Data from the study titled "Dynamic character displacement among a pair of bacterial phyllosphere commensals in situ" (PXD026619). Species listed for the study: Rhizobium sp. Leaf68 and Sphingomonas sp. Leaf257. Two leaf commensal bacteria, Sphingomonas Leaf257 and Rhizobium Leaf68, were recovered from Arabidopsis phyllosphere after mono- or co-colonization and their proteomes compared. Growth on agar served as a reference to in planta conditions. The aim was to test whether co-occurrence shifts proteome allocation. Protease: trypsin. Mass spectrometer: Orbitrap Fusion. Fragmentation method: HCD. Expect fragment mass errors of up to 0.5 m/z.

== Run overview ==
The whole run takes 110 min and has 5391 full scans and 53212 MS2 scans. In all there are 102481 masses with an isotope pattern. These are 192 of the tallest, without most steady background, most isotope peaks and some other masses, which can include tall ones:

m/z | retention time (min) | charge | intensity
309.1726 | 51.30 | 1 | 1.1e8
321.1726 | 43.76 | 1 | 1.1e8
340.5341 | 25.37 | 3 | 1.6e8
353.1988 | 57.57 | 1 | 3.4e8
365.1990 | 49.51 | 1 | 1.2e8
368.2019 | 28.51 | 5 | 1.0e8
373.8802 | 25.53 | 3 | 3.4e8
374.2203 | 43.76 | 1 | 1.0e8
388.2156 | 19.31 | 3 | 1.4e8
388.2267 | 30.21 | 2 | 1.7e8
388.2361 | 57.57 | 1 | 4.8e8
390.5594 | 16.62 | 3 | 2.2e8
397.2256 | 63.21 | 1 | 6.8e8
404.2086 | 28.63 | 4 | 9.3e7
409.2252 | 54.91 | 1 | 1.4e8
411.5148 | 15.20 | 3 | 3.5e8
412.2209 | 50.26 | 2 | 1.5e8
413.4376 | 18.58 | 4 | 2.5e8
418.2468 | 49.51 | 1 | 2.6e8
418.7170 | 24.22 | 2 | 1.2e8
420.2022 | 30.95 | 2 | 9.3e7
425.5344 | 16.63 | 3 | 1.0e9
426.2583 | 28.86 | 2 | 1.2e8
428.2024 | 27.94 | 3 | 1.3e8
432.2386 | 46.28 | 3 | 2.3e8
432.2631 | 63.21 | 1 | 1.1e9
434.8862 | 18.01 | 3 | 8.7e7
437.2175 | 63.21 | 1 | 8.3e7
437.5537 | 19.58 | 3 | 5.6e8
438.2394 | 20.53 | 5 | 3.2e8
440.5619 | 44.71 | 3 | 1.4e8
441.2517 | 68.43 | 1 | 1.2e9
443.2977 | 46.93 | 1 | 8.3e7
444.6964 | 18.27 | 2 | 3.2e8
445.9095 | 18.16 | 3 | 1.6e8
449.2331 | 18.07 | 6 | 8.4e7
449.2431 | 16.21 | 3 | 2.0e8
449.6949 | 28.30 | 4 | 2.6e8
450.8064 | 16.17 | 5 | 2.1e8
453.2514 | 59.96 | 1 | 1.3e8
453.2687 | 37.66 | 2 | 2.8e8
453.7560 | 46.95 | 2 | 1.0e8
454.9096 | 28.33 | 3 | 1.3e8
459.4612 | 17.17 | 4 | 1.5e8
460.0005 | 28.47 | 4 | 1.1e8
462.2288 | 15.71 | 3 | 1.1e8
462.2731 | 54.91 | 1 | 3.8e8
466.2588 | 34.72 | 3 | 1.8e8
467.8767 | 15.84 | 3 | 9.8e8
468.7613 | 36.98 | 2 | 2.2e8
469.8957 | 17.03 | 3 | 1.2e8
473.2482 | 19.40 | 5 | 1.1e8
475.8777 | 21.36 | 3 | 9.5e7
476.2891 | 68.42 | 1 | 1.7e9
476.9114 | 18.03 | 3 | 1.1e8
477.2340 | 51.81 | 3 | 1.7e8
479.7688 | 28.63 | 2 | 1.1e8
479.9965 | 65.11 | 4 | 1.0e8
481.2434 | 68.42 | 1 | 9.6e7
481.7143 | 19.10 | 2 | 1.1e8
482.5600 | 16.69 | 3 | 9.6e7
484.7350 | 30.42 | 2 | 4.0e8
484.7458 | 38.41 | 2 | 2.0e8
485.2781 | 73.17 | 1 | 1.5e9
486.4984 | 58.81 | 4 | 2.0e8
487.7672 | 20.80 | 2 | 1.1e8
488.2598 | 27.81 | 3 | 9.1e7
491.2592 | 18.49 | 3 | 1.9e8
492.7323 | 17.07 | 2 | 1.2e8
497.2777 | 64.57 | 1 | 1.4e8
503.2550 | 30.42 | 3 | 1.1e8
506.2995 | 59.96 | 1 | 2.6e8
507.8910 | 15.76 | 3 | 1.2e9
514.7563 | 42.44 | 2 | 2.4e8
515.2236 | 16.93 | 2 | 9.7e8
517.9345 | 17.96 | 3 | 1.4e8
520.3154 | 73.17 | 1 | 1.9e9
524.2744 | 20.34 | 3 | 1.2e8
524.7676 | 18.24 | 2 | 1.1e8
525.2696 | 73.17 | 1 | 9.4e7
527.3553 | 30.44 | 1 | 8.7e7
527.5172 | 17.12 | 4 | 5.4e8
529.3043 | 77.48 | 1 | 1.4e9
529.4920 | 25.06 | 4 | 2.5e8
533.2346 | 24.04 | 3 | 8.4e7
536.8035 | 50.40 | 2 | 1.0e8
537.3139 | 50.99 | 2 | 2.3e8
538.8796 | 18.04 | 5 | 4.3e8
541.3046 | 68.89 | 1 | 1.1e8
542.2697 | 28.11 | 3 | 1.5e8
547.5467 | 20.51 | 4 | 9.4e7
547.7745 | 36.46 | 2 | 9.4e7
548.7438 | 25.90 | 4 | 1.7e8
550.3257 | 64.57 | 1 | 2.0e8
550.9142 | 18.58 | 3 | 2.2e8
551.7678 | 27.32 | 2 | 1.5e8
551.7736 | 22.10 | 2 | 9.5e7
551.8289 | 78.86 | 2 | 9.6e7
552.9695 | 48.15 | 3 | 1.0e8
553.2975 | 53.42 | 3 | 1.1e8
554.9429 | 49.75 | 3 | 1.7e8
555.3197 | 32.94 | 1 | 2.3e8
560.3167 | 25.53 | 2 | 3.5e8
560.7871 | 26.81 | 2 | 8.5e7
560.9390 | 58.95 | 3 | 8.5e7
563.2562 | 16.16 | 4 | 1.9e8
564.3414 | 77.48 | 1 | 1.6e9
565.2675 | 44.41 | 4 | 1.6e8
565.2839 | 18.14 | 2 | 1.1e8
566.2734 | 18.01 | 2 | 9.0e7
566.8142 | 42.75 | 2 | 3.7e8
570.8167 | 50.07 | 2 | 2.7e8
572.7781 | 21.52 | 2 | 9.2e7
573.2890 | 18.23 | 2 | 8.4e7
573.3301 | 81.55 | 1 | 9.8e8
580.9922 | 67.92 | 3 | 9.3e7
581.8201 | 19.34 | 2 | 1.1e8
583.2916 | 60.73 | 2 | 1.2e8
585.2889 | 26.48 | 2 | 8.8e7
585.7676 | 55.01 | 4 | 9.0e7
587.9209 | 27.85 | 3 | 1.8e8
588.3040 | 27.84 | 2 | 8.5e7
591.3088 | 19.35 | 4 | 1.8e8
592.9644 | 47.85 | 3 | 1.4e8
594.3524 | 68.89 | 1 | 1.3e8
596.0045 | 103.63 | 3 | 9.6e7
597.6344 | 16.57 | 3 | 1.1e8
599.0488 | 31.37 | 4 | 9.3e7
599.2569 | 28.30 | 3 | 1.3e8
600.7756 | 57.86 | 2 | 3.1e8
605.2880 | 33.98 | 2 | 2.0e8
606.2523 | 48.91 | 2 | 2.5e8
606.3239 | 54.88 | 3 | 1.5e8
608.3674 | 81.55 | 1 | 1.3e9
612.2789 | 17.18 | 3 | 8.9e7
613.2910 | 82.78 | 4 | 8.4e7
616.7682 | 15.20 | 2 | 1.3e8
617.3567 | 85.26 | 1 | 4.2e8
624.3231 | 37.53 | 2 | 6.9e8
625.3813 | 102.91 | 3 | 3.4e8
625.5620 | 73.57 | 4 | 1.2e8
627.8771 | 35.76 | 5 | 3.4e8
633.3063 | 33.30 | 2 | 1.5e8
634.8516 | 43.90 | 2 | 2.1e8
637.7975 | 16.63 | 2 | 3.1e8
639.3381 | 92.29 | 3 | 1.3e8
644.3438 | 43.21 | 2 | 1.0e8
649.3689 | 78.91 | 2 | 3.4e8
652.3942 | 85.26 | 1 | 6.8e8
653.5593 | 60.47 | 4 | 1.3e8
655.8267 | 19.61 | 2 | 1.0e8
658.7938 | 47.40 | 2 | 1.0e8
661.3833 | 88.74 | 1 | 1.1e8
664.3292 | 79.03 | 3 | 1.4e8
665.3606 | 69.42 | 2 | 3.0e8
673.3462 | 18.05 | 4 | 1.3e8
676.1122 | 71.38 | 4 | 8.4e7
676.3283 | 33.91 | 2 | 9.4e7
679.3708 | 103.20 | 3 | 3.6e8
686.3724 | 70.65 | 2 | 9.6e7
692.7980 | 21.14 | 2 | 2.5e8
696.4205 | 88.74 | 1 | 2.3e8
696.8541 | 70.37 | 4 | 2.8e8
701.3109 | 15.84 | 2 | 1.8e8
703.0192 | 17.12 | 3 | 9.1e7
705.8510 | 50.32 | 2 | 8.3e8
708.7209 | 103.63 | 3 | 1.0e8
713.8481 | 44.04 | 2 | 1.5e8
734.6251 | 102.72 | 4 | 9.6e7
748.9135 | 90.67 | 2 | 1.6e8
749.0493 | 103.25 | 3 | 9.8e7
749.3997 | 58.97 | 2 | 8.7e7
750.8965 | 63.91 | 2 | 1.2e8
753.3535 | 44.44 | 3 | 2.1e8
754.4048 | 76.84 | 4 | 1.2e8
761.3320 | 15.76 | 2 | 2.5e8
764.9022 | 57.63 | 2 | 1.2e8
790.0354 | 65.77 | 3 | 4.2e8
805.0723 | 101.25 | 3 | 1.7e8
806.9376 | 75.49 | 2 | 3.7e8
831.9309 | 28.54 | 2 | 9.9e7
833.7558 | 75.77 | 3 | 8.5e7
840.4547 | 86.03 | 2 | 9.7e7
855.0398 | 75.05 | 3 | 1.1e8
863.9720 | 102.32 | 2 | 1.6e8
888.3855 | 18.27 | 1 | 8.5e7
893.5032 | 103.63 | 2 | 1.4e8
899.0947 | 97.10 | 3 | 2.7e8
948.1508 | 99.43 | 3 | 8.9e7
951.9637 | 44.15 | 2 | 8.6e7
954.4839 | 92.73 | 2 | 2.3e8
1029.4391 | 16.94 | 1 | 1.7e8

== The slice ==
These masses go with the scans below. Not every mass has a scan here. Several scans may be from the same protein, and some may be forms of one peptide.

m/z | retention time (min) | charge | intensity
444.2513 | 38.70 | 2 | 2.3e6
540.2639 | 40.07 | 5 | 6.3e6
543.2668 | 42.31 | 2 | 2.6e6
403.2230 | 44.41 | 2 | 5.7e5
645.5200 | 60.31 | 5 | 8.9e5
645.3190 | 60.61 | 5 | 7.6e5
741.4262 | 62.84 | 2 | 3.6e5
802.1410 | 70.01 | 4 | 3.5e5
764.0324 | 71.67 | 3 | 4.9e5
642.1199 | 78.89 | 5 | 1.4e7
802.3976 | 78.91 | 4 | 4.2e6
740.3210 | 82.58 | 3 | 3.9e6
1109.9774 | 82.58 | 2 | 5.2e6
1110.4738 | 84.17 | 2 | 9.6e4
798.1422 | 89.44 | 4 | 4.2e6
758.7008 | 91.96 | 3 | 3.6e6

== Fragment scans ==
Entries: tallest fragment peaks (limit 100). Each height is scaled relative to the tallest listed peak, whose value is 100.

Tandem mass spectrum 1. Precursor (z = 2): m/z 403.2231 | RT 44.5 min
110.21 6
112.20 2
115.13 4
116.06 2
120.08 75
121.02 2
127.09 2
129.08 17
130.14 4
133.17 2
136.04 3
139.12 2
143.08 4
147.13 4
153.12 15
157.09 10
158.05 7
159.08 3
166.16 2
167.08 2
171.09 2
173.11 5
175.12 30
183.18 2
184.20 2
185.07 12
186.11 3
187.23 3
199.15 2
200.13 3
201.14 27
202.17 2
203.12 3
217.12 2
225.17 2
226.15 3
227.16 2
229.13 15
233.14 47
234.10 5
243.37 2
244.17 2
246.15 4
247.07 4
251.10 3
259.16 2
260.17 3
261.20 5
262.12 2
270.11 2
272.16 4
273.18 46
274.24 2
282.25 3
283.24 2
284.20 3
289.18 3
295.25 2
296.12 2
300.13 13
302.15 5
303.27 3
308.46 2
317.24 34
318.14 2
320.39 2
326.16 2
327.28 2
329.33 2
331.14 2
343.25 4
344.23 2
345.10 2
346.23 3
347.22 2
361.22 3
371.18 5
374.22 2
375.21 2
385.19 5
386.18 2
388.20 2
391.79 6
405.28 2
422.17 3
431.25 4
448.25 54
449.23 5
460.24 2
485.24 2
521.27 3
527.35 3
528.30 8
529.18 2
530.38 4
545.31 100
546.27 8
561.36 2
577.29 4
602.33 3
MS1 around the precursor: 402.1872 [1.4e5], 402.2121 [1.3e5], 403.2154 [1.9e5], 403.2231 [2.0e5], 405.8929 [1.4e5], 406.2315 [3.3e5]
Fragment assignments: 157.09 is y1-H2O | 175.12 is y1 | 229.13 is y2-NH3 | 233.14 is a2 | 246.15 is y2 | 261.20 is b2 | 273.18 is y5^2 | 300.13 is y3-NH3 | 317.24 is y3 | 448.25 is y4 | 449.23 is y4 13C | 528.30 is y5-NH3 | 529.18 is y5-NH3 13C | 545.31 is y5 | 546.27 is y5 13C
Top hit: FLPMAAR
Match probability: 0.95
Source protein: YdbH domain-containing protein (HKX05_04800, A0A7Y7QVG7, Sphingomonas sanguinis)

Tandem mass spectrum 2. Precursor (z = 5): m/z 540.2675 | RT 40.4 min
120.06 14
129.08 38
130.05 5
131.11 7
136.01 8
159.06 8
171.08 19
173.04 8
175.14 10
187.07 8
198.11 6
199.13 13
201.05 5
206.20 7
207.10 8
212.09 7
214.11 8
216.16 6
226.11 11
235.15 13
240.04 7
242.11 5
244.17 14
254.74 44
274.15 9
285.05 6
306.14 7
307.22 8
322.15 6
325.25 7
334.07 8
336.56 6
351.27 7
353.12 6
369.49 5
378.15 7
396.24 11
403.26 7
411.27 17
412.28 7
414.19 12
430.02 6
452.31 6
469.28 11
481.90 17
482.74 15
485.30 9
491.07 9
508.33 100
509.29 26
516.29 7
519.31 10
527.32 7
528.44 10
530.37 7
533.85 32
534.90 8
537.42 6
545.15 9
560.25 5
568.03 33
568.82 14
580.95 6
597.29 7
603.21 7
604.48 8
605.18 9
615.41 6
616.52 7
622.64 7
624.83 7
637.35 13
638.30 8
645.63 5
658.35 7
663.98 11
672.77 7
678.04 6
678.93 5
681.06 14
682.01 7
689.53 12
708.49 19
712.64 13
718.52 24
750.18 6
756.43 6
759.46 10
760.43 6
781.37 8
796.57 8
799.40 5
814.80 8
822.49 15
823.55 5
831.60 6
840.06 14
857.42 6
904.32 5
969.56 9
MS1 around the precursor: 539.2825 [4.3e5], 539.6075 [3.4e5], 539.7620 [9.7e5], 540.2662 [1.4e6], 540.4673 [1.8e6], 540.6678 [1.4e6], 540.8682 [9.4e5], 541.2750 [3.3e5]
Fragment assignments: 120.06 is immonium F | 171.08 is a2 | 175.14 is y1 | 199.13 is b2 | 254.74 is y4^2 | 274.15 is y2 | 396.24 is b5-H2O | 411.27 is y3 | 414.19 is b5 | 508.33 is y4 | 509.29 is y4 13C | 545.15 is b6 | 637.35 is y5 | 708.49 is y6 | 718.52 is y19^3 | 781.37 is y21^3 | 814.80 is y22^3 | 822.49 is y7 | 823.55 is y7 13C | 840.06 is y14^2 | 969.56 is y8
Top hit: PTGTGMSGSDKPNLKQEFNAEPHVR
Match probability: 0.99
Source protein: Peptidyl-prolyl cis-trans isomerase (HKX05_11175, A0A147IMZ6, Sphingomonas sanguinis)

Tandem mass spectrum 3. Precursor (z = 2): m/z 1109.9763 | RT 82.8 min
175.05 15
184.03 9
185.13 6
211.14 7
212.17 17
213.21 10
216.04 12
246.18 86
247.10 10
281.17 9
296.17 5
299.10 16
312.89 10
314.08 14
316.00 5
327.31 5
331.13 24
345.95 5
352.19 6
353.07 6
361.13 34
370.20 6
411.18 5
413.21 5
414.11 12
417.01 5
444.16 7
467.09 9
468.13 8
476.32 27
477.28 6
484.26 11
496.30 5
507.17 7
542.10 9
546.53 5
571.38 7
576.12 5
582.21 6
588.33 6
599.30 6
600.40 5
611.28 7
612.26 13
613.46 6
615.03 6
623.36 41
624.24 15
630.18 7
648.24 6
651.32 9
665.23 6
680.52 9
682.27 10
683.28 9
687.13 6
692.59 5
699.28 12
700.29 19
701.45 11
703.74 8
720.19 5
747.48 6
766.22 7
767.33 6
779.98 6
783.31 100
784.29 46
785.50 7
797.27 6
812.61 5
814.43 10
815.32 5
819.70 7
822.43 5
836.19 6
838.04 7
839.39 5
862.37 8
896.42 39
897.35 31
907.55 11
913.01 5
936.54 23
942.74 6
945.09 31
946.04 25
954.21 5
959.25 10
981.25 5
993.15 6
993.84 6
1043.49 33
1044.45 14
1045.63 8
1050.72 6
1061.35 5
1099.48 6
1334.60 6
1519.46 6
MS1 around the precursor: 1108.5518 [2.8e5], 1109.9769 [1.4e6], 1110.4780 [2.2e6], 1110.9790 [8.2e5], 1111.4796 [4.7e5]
Fragment assignments: 175.05 is y1 | 216.04 is b2 | 246.18 is y2 | 314.08 is b3-NH3 | 331.13 is b3 | 361.13 is y3 | 411.18 is b4-NH3 | 476.32 is y4 | 477.28 is y4 13C | 542.10 is b5 | 611.28 is b6-H2O | 612.26 is b6-NH3 | 623.36 is y5 | 624.24 is y5 13C | 682.27 is b7-H2O | 700.29 is b7 | 766.22 is y6-NH3 | 783.31 is y6 | 784.29 is y6 13C | 797.27 is b8-NH3 | 814.43 is b8 | 815.32 is b8 13C | 839.39 is y14^2 | 896.42 is y7 | 945.09 is y16^2 | 1043.49 is y8 | 1044.45 is y8 13C
Top hit: TNDPNSANSQFFIC(+57.02)FDDAR
Match probability: 0.99
Source protein: Peptidyl-prolyl cis-trans isomerase (HKX05_11175, A0A147IMZ6, Sphingomonas sanguinis)

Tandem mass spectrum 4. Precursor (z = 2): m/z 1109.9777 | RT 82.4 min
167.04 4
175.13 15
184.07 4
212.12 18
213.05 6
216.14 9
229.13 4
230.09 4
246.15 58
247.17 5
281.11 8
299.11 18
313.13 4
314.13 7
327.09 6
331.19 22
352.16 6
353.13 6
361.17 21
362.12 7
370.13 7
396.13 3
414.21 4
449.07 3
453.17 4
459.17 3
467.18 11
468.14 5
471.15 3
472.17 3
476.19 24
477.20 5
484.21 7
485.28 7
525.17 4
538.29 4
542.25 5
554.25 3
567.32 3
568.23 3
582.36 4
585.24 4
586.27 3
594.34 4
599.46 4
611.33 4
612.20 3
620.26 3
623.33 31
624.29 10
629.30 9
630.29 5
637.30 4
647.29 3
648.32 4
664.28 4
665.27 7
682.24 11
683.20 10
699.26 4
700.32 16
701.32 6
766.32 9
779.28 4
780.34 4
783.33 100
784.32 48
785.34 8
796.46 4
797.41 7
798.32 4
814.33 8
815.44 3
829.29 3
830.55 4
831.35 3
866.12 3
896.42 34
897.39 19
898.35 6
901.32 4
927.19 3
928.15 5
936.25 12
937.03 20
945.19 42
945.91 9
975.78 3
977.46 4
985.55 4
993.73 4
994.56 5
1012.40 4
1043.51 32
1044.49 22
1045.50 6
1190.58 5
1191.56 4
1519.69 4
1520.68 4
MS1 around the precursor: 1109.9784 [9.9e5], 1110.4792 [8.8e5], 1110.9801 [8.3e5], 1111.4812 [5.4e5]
Same precursor as scan 3 and at about the same time. Recurring here: scan 3's y2, y3, y4, y5, y6, y7, y8 and y16^2.
Fragment assignments: 175.13 is y1 | 216.14 is b2 | 229.13 is y2-NH3 | 246.15 is y2 | 313.13 is b3-H2O | 314.13 is b3-NH3 | 331.19 is b3 | 361.17 is y3 | 362.12 is y3 13C | 459.17 is y4-NH3 | 476.19 is y4 | 477.20 is y4 13C | 525.17 is b5-NH3 | 542.25 is b5 | 611.33 is b6-H2O | 623.33 is y5 | 624.29 is y5 13C | 629.30 is b6 | 630.29 is b6 13C | 682.24 is b7-H2O | 700.32 is b7 | 701.32 is b7 13C | 766.32 is y6-NH3 | 783.33 is y6 | 784.32 is y6 13C | 797.41 is b8-NH3 | 798.32 is b8-NH3 13C | 814.33 is b8 | 815.44 is b8 13C | 896.42 is y7 | 897.39 is y7 13C | 901.32 is b9 | 945.19 is y16^2 | 1012.40 is b10-NH3 | 1043.51 is y8 | 1044.49 is y8 13C | 1190.58 is y9 | 1191.56 is y9 13C | 1519.69 is y12
Top hit: TNDPNSANSQFFIC(+57.02)FDDAR
Match probability: 0.99
Source protein: Peptidyl-prolyl cis-trans isomerase (HKX05_11175, A0A147IMZ6, Sphingomonas sanguinis)

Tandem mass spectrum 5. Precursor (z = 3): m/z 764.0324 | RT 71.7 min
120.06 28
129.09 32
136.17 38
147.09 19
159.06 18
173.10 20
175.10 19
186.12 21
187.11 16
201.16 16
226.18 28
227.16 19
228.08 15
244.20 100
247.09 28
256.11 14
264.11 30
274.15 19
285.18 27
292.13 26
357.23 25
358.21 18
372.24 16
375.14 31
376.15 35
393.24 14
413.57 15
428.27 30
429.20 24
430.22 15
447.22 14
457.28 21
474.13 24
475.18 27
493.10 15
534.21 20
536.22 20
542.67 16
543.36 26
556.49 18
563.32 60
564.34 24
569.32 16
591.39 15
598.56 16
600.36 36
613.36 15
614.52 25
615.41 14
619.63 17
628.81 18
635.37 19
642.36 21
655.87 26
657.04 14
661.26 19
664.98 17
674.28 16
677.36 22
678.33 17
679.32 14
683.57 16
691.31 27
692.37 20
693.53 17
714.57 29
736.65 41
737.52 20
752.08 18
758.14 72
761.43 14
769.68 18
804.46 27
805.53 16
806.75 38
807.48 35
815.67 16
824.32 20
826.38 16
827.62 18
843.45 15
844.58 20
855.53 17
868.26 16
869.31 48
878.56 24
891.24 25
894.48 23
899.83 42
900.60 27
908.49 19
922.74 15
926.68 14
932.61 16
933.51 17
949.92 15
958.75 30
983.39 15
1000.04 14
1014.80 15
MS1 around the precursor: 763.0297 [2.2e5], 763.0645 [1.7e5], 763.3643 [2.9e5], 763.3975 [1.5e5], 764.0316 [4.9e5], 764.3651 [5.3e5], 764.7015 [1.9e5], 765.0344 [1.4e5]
Fragment assignments: 129.09 is y1-H2O | 136.17 is immonium Y | 147.09 is y1 | 159.06 is immonium W | 244.20 is y2 | 264.11 is a2 | 274.15 is b2-H2O | 292.13 is b2 | 357.23 is y3 | 375.14 is b3-H2O | 376.15 is b3-NH3 | 393.24 is b3 | 428.27 is y4 | 543.36 is y5 | 600.36 is y11^2 | 642.36 is y6 | 664.98 is y12^2 | 714.57 is y13^2 | 758.14 is prec-H2O^3 | 806.75 is y15^2 | 899.83 is y16^2 | 908.49 is y8 | 1000.04 is y18^2
Top hit: QYTVWGQVESGM(+15.99)EHVDALPK
Match probability: 0.99
Source protein: Peptidyl-prolyl cis-trans isomerase (HKX05_11175, A0A147IMZ6, Sphingomonas sanguinis)

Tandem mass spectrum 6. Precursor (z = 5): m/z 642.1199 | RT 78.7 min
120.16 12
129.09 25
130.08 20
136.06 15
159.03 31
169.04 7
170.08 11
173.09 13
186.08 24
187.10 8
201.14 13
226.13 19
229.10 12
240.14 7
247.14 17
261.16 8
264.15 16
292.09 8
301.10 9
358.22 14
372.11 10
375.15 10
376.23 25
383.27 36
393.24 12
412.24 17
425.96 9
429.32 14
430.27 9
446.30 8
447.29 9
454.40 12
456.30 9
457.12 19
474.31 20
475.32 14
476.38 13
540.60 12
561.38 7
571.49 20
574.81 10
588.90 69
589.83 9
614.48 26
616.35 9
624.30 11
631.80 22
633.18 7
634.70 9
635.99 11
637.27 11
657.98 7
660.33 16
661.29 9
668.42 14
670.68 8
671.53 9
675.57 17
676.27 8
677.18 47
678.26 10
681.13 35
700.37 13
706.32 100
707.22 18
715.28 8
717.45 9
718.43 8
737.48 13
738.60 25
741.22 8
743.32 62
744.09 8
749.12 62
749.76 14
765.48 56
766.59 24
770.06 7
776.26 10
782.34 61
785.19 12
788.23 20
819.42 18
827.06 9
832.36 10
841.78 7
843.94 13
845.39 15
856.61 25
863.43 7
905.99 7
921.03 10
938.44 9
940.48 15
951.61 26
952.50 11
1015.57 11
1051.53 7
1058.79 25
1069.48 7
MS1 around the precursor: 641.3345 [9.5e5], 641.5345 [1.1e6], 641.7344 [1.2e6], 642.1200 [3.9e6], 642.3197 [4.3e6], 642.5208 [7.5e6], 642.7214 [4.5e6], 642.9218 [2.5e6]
Relative to scan 5, this peptide measures about 916.49 Da heavier. Recurring here: that scan's b2 and b3. Moved by the same mass, divided by the ion's charge: scan 5's y11^2 to 1058.79 (y20^2 here).
Fragment assignments: 136.06 is immonium Y | 159.03 is immonium W | 264.15 is a2 | 292.09 is b2 | 301.10 is y3 | 376.23 is b3-NH3 | 383.27 is y7^2 | 393.24 is b3 | 474.31 is b4-H2O | 571.49 is y5 | 588.90 is y11^2 | 668.42 is y6 | 677.18 is y19^3 | 681.13 is y13^2 | 706.32 is y20^3 | 717.45 is b6-H2O | 738.60 is y14^2 | 749.12 is y21^3 | 765.48 is y7 | 766.59 is y7 13C | 782.34 is y22^3 | 788.23 is y15^2 | 856.61 is y16^2 | 863.43 is b7 | 905.99 is y25^3 | 921.03 is y17^2 | 951.61 is y9 | 952.50 is y9 13C | 1058.79 is y20^2
Top hit: QYTVWGQVESGMEHVDALPKGEPPRNPGK
Match probability: 0.99
Source protein: Peptidyl-prolyl cis-trans isomerase (HKX05_11175, A0A147IMZ6, Sphingomonas sanguinis)

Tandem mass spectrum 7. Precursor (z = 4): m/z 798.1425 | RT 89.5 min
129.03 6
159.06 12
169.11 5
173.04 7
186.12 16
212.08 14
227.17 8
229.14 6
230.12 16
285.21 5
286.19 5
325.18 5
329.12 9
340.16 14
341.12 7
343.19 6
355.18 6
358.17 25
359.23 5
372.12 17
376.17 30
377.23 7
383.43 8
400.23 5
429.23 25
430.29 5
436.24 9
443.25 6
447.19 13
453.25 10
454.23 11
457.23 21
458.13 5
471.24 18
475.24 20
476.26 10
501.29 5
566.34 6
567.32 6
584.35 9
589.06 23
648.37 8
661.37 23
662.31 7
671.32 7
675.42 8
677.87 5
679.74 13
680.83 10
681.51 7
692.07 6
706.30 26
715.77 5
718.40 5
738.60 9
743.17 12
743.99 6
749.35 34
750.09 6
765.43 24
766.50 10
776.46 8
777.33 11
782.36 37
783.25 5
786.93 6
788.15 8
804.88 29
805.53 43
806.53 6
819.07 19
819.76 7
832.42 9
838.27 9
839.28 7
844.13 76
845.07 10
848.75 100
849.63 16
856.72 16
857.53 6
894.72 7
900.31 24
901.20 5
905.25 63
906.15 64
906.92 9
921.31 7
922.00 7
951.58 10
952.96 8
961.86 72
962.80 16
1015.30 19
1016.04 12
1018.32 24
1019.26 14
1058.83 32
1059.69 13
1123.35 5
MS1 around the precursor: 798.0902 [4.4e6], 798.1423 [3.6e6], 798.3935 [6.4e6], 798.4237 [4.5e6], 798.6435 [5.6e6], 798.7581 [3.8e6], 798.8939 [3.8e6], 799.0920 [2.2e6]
Against scan 6, the neutral mass is about 17.02 Da lighter. Shared peaks include that scan's y14^2, y15^2, y16^2, y20^2, y20^3, y21^3, y22^3 and y25^3. Shifted by that mass: scan 6's b3 to 376.17.
Fragment assignments: 159.06 is immonium W | 186.12 is y2-H2O | 358.17 is b3-H2O | 376.17 is b3 | 377.23 is b3 13C | 457.23 is b4-H2O | 475.24 is b4 | 589.06 is y11^2 | 661.37 is b5 | 662.31 is b5 13C | 706.30 is y20^3 | 718.40 is b6 | 738.60 is y14^2 | 749.35 is y21^3 | 765.43 is y7 | 766.50 is y7 13C | 782.36 is y22^3 | 788.15 is y15^2 | 844.13 is y24^3 | 856.72 is y16^2 | 906.15 is y25^3 | 951.58 is y9 | 1015.30 is y19^2 or b28^3 | 1058.83 is y20^2 | 1123.35 is y21^2
Top hit: (-17.03)-QYTVWGQVESGMEHVDALPKGEPPRNPGK
Match probability: 0.99
Source protein: Peptidyl-prolyl cis-trans isomerase (HKX05_11175, A0A147IMZ6, Sphingomonas sanguinis)

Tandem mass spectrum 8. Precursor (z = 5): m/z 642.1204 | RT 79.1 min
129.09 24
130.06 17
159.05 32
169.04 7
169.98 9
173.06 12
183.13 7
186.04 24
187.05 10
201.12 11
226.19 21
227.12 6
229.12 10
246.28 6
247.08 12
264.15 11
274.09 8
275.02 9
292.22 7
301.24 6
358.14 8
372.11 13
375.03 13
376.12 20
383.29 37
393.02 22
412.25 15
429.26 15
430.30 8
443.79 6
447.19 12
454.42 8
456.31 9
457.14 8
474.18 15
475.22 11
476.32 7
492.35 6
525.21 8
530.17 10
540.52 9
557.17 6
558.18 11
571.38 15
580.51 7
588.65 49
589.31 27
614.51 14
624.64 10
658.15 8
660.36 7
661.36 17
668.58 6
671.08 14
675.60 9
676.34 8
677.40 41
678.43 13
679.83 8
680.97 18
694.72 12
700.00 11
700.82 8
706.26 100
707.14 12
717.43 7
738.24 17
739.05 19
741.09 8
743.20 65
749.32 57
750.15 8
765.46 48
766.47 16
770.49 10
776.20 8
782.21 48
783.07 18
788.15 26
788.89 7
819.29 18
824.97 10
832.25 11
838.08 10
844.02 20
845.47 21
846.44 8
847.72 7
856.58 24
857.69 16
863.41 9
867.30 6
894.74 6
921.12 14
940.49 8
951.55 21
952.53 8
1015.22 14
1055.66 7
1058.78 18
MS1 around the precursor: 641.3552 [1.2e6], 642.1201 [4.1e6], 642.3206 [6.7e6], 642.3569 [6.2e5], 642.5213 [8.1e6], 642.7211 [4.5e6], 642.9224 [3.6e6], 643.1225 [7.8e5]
The same precursor as scan 6 and at about the same time. Recurring here: scan 6's y15^2, y16^2, y17^2, y19^3, y20^2, y20^3, y21^3 and y22^3.
Fragment assignments: 129.09 is y1-H2O | 159.05 is immonium W | 264.15 is a2 | 274.09 is b2-H2O | 292.22 is b2 | 301.24 is y3 | 376.12 is b3-NH3 | 383.29 is y7^2 | 474.18 is b4-H2O | 492.35 is b4 | 540.52 is y10^2 | 571.38 is y5 | 658.15 is y18^3 | 660.36 is b5-H2O | 661.36 is b5-NH3 | 668.58 is y6 | 677.40 is y19^3 | 706.26 is y20^3 | 717.43 is b6-H2O | 749.32 is y21^3 | 765.46 is y7 | 766.47 is y7 13C | 782.21 is y22^3 | 788.15 is y15^2 | 845.47 is b7-H2O | 846.44 is b7-H2O 13C | 856.58 is y16^2 | 863.41 is b7 | 921.12 is y17^2 | 951.55 is y9 | 952.53 is y9 13C | 1015.22 is y19^2 | 1055.66 is b19-H2O^2 | 1058.78 is y20^2
Top hit: QYTVWGQVESGMEHVDALPKGEPPRNPGK
Match probability: 0.99
Source protein: Peptidyl-prolyl cis-trans isomerase (HKX05_11175, A0A147IMZ6, Sphingomonas sanguinis)

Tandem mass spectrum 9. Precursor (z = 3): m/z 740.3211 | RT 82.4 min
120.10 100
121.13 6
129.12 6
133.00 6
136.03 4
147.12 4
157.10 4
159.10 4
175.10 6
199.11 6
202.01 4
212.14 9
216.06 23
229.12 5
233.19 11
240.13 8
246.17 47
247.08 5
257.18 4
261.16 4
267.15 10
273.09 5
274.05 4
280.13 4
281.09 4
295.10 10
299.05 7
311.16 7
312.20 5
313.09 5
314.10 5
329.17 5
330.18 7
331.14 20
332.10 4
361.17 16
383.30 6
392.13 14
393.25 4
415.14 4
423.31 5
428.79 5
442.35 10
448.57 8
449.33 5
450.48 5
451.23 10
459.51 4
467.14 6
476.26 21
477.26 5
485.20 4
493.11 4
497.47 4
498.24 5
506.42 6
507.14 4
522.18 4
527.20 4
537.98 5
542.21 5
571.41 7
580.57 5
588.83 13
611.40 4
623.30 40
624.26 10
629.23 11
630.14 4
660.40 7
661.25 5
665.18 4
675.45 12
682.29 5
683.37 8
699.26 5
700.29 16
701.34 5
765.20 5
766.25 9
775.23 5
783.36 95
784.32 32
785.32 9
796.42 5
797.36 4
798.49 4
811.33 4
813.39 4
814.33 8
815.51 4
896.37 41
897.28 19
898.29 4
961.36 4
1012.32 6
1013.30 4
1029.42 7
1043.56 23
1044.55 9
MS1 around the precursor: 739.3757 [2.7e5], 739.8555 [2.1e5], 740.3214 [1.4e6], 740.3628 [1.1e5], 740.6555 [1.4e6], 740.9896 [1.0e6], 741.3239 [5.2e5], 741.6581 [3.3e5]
Same neutral mass as scan 4, at another charge and at about the same time. Shared peaks include that scan's y1, y2, y3, y4, y5, y6, y7 and y8.
Fragment assignments: 120.10 is immonium F | 175.10 is y1 | 199.11 is b2-NH3 | 216.06 is b2 | 246.17 is y2 | 313.09 is b3-H2O | 331.14 is b3 | 361.17 is y3 | 392.13 is y6^2 | 442.35 is b9-H2O^2 | 451.23 is b9^2 | 476.26 is y4 | 477.26 is y4 13C | 542.21 is b5 | 588.83 is b11^2 | 623.30 is y5 | 624.26 is y5 13C | 629.23 is b6 | 630.14 is b6 13C | 682.29 is b7-H2O | 700.29 is b7 | 701.34 is b7 13C | 766.25 is y6-NH3 | 783.36 is y6 | 784.32 is y6 13C | 814.33 is b8 | 815.51 is b8 13C | 896.37 is y7 | 897.28 is y7 13C | 1029.42 is b10 | 1043.56 is y8 | 1044.55 is y8 13C
Top hit: TNDPNSANSQFFIC(+57.02)FDDAR
Match probability: 0.99
Source protein: Peptidyl-prolyl cis-trans isomerase (HKX05_11175, A0A147IMZ6, Sphingomonas sanguinis)

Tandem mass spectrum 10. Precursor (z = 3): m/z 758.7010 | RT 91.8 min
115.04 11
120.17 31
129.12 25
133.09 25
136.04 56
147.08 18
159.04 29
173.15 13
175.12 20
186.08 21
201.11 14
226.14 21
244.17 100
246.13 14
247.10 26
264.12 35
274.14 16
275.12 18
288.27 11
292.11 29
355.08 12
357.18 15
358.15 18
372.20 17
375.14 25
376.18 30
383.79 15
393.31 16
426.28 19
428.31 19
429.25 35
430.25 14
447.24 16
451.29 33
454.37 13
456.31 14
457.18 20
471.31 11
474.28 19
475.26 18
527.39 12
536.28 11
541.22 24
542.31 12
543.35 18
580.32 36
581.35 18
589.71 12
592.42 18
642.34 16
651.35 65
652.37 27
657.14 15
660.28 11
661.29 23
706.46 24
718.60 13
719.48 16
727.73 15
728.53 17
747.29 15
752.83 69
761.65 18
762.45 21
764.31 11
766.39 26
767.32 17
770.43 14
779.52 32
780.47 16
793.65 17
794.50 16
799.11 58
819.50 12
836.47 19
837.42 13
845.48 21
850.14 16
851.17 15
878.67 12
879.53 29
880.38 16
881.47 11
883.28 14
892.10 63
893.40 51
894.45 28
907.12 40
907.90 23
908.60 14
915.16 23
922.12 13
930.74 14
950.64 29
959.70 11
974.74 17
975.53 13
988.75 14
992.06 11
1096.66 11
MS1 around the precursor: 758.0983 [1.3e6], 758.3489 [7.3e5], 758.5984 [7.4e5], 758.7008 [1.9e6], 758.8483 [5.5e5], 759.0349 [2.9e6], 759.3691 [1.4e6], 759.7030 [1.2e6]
Compared with scan 5, the neutral mass is about 15.99 Da lighter. Recurring here: that scan's b3, y1, y2, y3, y4, y5, y6 and y8. Shifted by that mass, divided by the ion's charge: that scan's y11^2 to 592.42, y12^2 to 657.14, y13^2 to 706.46, y15^2 to 799.11, y16^2 to 892.10.
Fragment assignments: 129.12 is y1-H2O | 136.04 is immonium Y | 147.08 is y1 | 159.04 is immonium W | 244.17 is y2 | 264.12 is a2 | 274.14 is b2-H2O | 275.12 is b2-NH3 | 292.11 is b2 | 357.18 is y3 | 375.14 is b3-H2O | 376.18 is b3-NH3 | 393.31 is b3 | 428.31 is y4 | 474.28 is b4-H2O | 543.35 is y5 | 592.42 is y11^2 | 642.34 is y6 | 657.14 is y12^2 | 660.28 is b5-H2O | 706.46 is y13^2 | 752.83 is prec-H2O^3 | 770.43 is y14^2 | 779.52 is y7 | 780.47 is y7 13C | 799.11 is y15^2 | 892.10 is y16^2 | 908.60 is y8 | 959.70 is b17^2 | 992.06 is y18^2 | 1096.66 is y10
Top hit: QYTVWGQVESGMEHVDALPK
Match probability: 0.99
Source protein: Peptidyl-prolyl cis-trans isomerase (HKX05_11175, A0A147IMZ6, Sphingomonas sanguinis)

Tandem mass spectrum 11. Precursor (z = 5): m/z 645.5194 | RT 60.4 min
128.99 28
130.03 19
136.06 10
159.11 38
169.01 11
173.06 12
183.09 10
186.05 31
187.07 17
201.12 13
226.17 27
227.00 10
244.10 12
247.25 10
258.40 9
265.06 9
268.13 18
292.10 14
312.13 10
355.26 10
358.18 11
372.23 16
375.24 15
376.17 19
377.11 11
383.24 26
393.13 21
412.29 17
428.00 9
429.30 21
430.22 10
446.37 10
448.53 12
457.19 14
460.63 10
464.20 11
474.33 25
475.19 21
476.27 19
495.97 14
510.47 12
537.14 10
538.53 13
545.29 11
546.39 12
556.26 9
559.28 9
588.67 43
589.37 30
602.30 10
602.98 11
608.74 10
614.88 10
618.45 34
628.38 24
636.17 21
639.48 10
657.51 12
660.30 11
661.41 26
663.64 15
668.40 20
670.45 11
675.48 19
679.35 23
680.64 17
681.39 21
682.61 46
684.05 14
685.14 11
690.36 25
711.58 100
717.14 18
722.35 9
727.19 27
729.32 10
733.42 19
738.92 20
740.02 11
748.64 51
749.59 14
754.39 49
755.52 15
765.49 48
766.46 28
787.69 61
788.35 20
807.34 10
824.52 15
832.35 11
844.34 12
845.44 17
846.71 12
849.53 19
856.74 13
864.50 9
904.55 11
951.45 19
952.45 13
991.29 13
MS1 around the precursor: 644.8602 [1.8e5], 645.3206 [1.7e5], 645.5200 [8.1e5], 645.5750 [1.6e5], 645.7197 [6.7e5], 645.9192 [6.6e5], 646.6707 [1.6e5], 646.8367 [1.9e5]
Fragment assignments: 136.06 is immonium Y | 159.11 is immonium W | 186.05 is y2-H2O | 292.10 is b2 | 393.13 is b3 | 618.45 is b11^2 | 668.40 is y6 | 682.61 is y19^3 | 711.58 is y20^3 | 754.39 is y21^3 | 765.49 is y7 | 766.46 is y7 13C | 787.69 is y22^3 or y15^2 | 845.44 is b7-H2O | 856.74 is y16^2 | 951.45 is y9 | 952.45 is y9 13C
Top hit: QYTVWGQVESGM(+15.99)EHVDALPKGEPPRNPGK picked at isotope +1
Match probability: 0.98
Source protein: Peptidyl-prolyl cis-trans isomerase (HKX05_11175, A0A147IMZ6, Sphingomonas sanguinis)

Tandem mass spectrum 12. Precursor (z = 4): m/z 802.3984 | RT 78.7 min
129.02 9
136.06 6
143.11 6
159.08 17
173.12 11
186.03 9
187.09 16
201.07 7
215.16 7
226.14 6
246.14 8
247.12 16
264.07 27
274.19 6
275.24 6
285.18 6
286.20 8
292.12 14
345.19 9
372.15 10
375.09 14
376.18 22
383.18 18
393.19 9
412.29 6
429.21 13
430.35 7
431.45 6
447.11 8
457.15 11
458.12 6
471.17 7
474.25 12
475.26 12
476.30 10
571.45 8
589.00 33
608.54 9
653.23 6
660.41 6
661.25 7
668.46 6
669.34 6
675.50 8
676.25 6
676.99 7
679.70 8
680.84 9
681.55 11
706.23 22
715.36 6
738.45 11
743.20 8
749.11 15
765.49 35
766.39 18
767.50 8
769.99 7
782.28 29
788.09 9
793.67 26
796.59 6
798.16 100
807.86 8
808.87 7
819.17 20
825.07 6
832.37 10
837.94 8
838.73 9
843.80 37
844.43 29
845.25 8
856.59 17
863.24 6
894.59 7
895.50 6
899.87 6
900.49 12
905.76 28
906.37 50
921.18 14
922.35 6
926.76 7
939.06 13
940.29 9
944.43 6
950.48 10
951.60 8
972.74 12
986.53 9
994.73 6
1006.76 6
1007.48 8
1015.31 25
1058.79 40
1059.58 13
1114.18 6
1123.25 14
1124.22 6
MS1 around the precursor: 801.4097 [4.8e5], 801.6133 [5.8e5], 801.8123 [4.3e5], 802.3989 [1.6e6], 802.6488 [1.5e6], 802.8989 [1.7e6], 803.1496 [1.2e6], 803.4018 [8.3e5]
Same neutral mass as scan 8, in a different charge state and at about the same time. Shared peaks include scan 8's y7^2, y15^2, y16^2, y17^2, y19^2, y20^2, y20^3 and y22^3.
Fragment assignments: 129.02 is y1-H2O | 136.06 is immonium Y | 159.08 is immonium W | 186.03 is y2-H2O | 187.09 is y2-NH3 | 264.07 is a2 | 274.19 is b2-H2O | 286.20 is y5^2 | 292.12 is b2 | 375.09 is b3-H2O | 376.18 is b3-NH3 | 383.18 is y7^2 | 393.19 is b3 | 474.25 is b4-H2O | 589.00 is y11^2 | 660.41 is b5-H2O | 668.46 is y6 | 706.23 is y20^3 | 738.45 is y14^2 | 765.49 is y7 | 766.39 is y7 13C | 782.28 is y22^3 | 788.09 is y15^2 | 798.16 is prec-H2O^4 | 807.86 is b14-H2O^2 | 843.80 is y24^3 | 856.59 is y16^2 | 894.59 is y8 | 921.18 is y17^2 | 939.06 is y26^3 | 944.43 is b8-H2O | 950.48 is b17-H2O^2 | 972.74 is y27^3 | 986.53 is y18^2 | 1015.31 is y19^2 | 1058.79 is y20^2 | 1123.25 is y21^2
Top hit: QYTVWGQVESGMEHVDALPKGEPPRNPGK
Match probability: 0.99
Source protein: Peptidyl-prolyl cis-trans isomerase (HKX05_11175, A0A147IMZ6, Sphingomonas sanguinis)

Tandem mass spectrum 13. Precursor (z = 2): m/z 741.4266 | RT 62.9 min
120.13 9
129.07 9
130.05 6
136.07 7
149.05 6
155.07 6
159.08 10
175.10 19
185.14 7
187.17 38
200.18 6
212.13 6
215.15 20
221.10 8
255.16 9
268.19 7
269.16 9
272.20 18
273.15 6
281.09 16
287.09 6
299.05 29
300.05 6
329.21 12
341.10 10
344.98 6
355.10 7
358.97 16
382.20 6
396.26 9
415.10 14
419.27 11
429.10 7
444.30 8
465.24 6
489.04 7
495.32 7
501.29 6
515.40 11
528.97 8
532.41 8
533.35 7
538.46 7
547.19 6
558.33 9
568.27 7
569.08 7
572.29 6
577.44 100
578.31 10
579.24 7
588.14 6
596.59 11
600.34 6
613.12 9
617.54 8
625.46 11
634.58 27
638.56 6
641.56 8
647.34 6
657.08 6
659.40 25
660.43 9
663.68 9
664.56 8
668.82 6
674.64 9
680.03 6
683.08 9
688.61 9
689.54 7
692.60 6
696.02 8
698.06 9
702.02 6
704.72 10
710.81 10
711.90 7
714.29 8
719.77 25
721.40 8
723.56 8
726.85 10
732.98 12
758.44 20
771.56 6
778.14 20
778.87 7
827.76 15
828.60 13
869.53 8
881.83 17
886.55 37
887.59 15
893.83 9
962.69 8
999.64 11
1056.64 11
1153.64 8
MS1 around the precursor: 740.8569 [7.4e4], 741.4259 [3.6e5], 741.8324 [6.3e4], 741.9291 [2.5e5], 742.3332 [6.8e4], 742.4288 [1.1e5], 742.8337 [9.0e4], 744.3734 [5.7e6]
Fragment assignments: 175.10 is y1 | 187.17 is a2 | 215.15 is b2 | 329.21 is b3 | 444.30 is y4 | 465.24 is b5-H2O | 528.97 is y10^2 | 558.33 is y5 | 577.44 is y11^2 | 634.58 is y12^2 | 659.40 is y6 | 660.43 is y6 13C | 758.44 is y7 | 869.53 is y8-NH3 | 886.55 is y8 | 887.59 is y8 13C | 999.64 is y9 | 1056.64 is y10 | 1153.64 is y11
Top hit: TINPGIQVTNGVIR
Match probability: 0.99
Source protein: YdbH domain-containing protein (HKX05_04800, A0A7Y7QVG7, Sphingomonas sanguinis)

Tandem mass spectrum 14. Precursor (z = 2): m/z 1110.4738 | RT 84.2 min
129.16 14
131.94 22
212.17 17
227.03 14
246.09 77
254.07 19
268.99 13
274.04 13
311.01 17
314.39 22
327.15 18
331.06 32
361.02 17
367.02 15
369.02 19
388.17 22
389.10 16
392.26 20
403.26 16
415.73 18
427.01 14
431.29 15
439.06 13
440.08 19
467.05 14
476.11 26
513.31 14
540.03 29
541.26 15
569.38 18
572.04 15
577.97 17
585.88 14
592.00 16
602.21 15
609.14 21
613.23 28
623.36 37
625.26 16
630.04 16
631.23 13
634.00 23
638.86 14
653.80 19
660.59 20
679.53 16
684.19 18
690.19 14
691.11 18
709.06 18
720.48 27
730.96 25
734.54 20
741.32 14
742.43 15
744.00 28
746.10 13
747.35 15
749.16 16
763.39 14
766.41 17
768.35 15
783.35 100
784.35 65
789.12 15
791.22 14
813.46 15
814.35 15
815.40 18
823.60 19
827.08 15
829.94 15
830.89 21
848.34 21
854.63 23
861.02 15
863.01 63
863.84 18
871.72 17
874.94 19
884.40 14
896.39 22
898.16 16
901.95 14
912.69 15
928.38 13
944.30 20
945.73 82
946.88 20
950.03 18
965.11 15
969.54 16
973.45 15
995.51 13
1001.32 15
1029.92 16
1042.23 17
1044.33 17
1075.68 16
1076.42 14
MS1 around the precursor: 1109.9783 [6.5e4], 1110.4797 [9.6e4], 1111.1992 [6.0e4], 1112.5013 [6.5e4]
Compared with scan 9, this peptide measures about 0.99 Da heavier. The peaks in common include scan 9's b3, y2, y3, y4, y5, y6 and y7.
Fragment assignments: 246.09 is y2 | 331.06 is b3 | 361.02 is y3 | 476.11 is y4 | 602.21 is a6 | 613.23 is b6-NH3 | 623.36 is y5 | 630.04 is b6 | 684.19 is b7-NH3 | 783.35 is y6 | 784.35 is y6 13C | 815.40 is b8 | 884.40 is b9-H2O | 896.39 is y7 | 945.73 is y16^2
Top hit: TNDPN(+0.98)SANSQFFIC(+57.02)FDDAR
Match probability: 0.65
Also possible: TNDPNSAN(+0.98)SQFFIC(+57.02)FDDAR, 0.10; TN(+0.98)DPNSANSQFFIC(+57.02)FDDAR, 0.05; another sequence or form, 0.20
The site of the modification is ambiguous.
Source protein: Peptidyl-prolyl cis-trans isomerase (HKX05_11175, A0A147IMZ6, Sphingomonas sanguinis)

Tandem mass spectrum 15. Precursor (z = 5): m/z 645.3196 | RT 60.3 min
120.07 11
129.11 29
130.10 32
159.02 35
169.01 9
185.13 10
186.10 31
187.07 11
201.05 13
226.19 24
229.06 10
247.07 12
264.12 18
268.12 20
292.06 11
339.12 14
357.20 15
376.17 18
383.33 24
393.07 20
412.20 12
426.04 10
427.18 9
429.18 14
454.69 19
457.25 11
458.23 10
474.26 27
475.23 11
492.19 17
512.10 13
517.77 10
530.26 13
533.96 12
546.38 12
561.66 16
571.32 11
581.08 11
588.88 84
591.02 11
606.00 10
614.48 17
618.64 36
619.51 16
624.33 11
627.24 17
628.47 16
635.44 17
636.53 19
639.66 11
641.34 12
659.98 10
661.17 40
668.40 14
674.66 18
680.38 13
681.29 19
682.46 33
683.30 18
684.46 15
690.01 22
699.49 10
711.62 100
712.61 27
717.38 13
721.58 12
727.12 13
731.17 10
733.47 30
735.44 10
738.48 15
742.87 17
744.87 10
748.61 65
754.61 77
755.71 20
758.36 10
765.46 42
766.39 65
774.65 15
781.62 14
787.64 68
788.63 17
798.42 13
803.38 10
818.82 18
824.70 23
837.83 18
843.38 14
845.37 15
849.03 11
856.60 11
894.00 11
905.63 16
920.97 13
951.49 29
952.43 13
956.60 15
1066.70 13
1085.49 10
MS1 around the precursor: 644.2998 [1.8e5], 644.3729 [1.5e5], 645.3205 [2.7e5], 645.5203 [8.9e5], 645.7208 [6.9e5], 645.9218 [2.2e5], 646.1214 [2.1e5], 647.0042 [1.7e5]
Compared with scan 8, the neutral mass is about 16.00 Da heavier. Recurring here: scan 8's b2, b4, y5, y6, y7, y9, y16^2 and y17^2. Shifted by that mass, divided by the ion's charge: that scan's y19^3 to 682.46, y20^2 to 1066.70, y20^3 to 711.62, y21^3 to 754.61.
Fragment assignments: 129.11 is y1-H2O | 130.10 is y1-NH3 | 159.02 is immonium W | 186.10 is y2-H2O | 264.12 is a2 | 292.06 is b2 | 376.17 is b3-NH3 | 393.07 is b3 | 474.26 is b4-H2O | 475.23 is b4-H2O 13C | 492.19 is b4 | 571.32 is y5 | 588.88 is y11^2 | 668.40 is y6 | 682.46 is y19^3 | 711.62 is y20^3 | 717.38 is b6-H2O | 735.44 is b6 | 738.48 is y14^2 | 754.61 is y21^3 | 765.46 is y7 | 787.64 is y22^3 or y15^2 | 845.37 is b7-H2O | 856.60 is y16^2 | 920.97 is y17^2 | 951.49 is y9 | 952.43 is y9 13C | 1066.70 is y20^2
Top hit: QYTVWGQVESGM(+15.99)EHVDALPKGEPPRNPGK
Match probability: 0.99
Source protein: Peptidyl-prolyl cis-trans isomerase (HKX05_11175, A0A147IMZ6, Sphingomonas sanguinis)

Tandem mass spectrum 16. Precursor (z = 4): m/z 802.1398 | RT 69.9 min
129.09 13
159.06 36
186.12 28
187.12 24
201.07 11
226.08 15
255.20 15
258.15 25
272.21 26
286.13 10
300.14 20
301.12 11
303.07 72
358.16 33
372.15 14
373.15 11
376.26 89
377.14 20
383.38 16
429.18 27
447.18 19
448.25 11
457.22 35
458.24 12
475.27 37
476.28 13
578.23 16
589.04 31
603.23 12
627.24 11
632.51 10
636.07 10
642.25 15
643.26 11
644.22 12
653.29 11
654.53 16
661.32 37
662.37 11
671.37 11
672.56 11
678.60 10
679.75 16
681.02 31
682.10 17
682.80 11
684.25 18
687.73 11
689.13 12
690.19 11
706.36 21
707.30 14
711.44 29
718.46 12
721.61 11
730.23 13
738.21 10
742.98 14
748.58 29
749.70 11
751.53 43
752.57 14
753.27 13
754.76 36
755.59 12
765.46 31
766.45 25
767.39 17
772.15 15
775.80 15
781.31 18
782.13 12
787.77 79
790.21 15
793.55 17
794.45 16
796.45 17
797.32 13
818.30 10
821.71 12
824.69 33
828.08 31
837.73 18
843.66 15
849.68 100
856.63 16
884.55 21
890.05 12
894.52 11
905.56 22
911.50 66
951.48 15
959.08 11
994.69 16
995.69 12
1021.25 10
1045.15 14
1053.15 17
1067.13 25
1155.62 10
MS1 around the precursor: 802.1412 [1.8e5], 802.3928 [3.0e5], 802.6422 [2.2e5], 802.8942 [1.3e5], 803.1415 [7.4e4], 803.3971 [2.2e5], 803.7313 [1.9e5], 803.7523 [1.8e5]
Compared with scan 7, the neutral mass is about 15.99 Da heavier. Recurring here: that scan's b3, b4, b5, b6, y7, y9, y11^2 and y16^2. Moved by the same mass, divided by the ion's charge: that scan's y21^3 to 754.76, y25^3 to 911.50.
Fragment assignments: 159.06 is immonium W | 186.12 is y2-H2O | 258.15 is b2-NH3 | 358.16 is b3-H2O | 376.26 is b3 | 377.14 is b3 13C | 457.22 is b4-H2O | 458.24 is b4-H2O 13C | 475.27 is b4 | 476.28 is b4 13C | 589.04 is y11^2 | 661.32 is b5 | 662.37 is b5 13C | 681.02 is y13^2 | 718.46 is b6 | 754.76 is y21^3 | 765.46 is y7 | 787.77 is y22^3 or y15^2 | 856.63 is y16^2 | 894.52 is y8 | 911.50 is y25^3 | 951.48 is y9 | 959.08 is b17^2 | 994.69 is y18^2
Top hit: (-17.03)-QYTVWGQVESGM(+15.99)EHVDALPKGEPPRNPGK
Match probability: 0.99
Source protein: Peptidyl-prolyl cis-trans isomerase (HKX05_11175, A0A147IMZ6, Sphingomonas sanguinis)

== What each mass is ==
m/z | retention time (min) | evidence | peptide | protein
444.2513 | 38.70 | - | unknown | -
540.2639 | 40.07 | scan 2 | PTGTGMSGSDKPNLKQEFNAEPHVR | Peptidyl-prolyl cis-trans isomerase (A0A147IMZ6)
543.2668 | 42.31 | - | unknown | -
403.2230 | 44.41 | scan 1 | FLPMAAR | YdbH domain-containing protein (A0A7Y7QVG7)
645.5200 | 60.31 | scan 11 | QYTVWGQVESGM(+15.99)EHVDALPKGEPPRNPGK picked at isotope +1 | Peptidyl-prolyl cis-trans isomerase (A0A147IMZ6)
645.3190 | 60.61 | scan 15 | QYTVWGQVESGM(+15.99)EHVDALPKGEPPRNPGK | Peptidyl-prolyl cis-trans isomerase (A0A147IMZ6)
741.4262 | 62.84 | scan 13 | TINPGIQVTNGVIR | YdbH domain-containing protein (A0A7Y7QVG7)
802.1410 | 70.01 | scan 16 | (-17.03)-QYTVWGQVESGM(+15.99)EHVDALPKGEPPRNPGK | Peptidyl-prolyl cis-trans isomerase (A0A147IMZ6)
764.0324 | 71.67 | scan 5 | QYTVWGQVESGM(+15.99)EHVDALPK | Peptidyl-prolyl cis-trans isomerase (A0A147IMZ6)
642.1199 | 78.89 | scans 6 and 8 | QYTVWGQVESGMEHVDALPKGEPPRNPGK | Peptidyl-prolyl cis-trans isomerase (A0A147IMZ6)
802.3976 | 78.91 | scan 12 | QYTVWGQVESGMEHVDALPKGEPPRNPGK | Peptidyl-prolyl cis-trans isomerase (A0A147IMZ6)
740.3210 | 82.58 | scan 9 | TNDPNSANSQFFIC(+57.02)FDDAR | Peptidyl-prolyl cis-trans isomerase (A0A147IMZ6)
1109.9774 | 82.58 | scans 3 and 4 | TNDPNSANSQFFIC(+57.02)FDDAR | Peptidyl-prolyl cis-trans isomerase (A0A147IMZ6)
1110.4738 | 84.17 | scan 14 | TNDPN(+0.98)SANSQFFIC(+57.02)FDDAR (site uncertain) | Peptidyl-prolyl cis-trans isomerase (A0A147IMZ6)
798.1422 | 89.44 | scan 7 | (-17.03)-QYTVWGQVESGMEHVDALPKGEPPRNPGK | Peptidyl-prolyl cis-trans isomerase (A0A147IMZ6)
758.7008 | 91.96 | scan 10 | QYTVWGQVESGMEHVDALPK | Peptidyl-prolyl cis-trans isomerase (A0A147IMZ6)

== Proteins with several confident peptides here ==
- Scans 1 and 13: 2 peptides of YdbH domain-containing protein (HKX05_04800, A0A7Y7QVG7, Sphingomonas sanguinis). These scans cover residues 686-692 and 827-840 of its 1073 residues.
- Scans 2, 3, 4, 5, 6, 7, 8, 9, 10, 11, 12, 14, 15 and 16: 4 peptides of Peptidyl-prolyl cis-trans isomerase (HKX05_11175, A0A147IMZ6, Sphingomonas sanguinis). These scans cover residues 61-85, 93-111 and 116-144 of its 151 residues.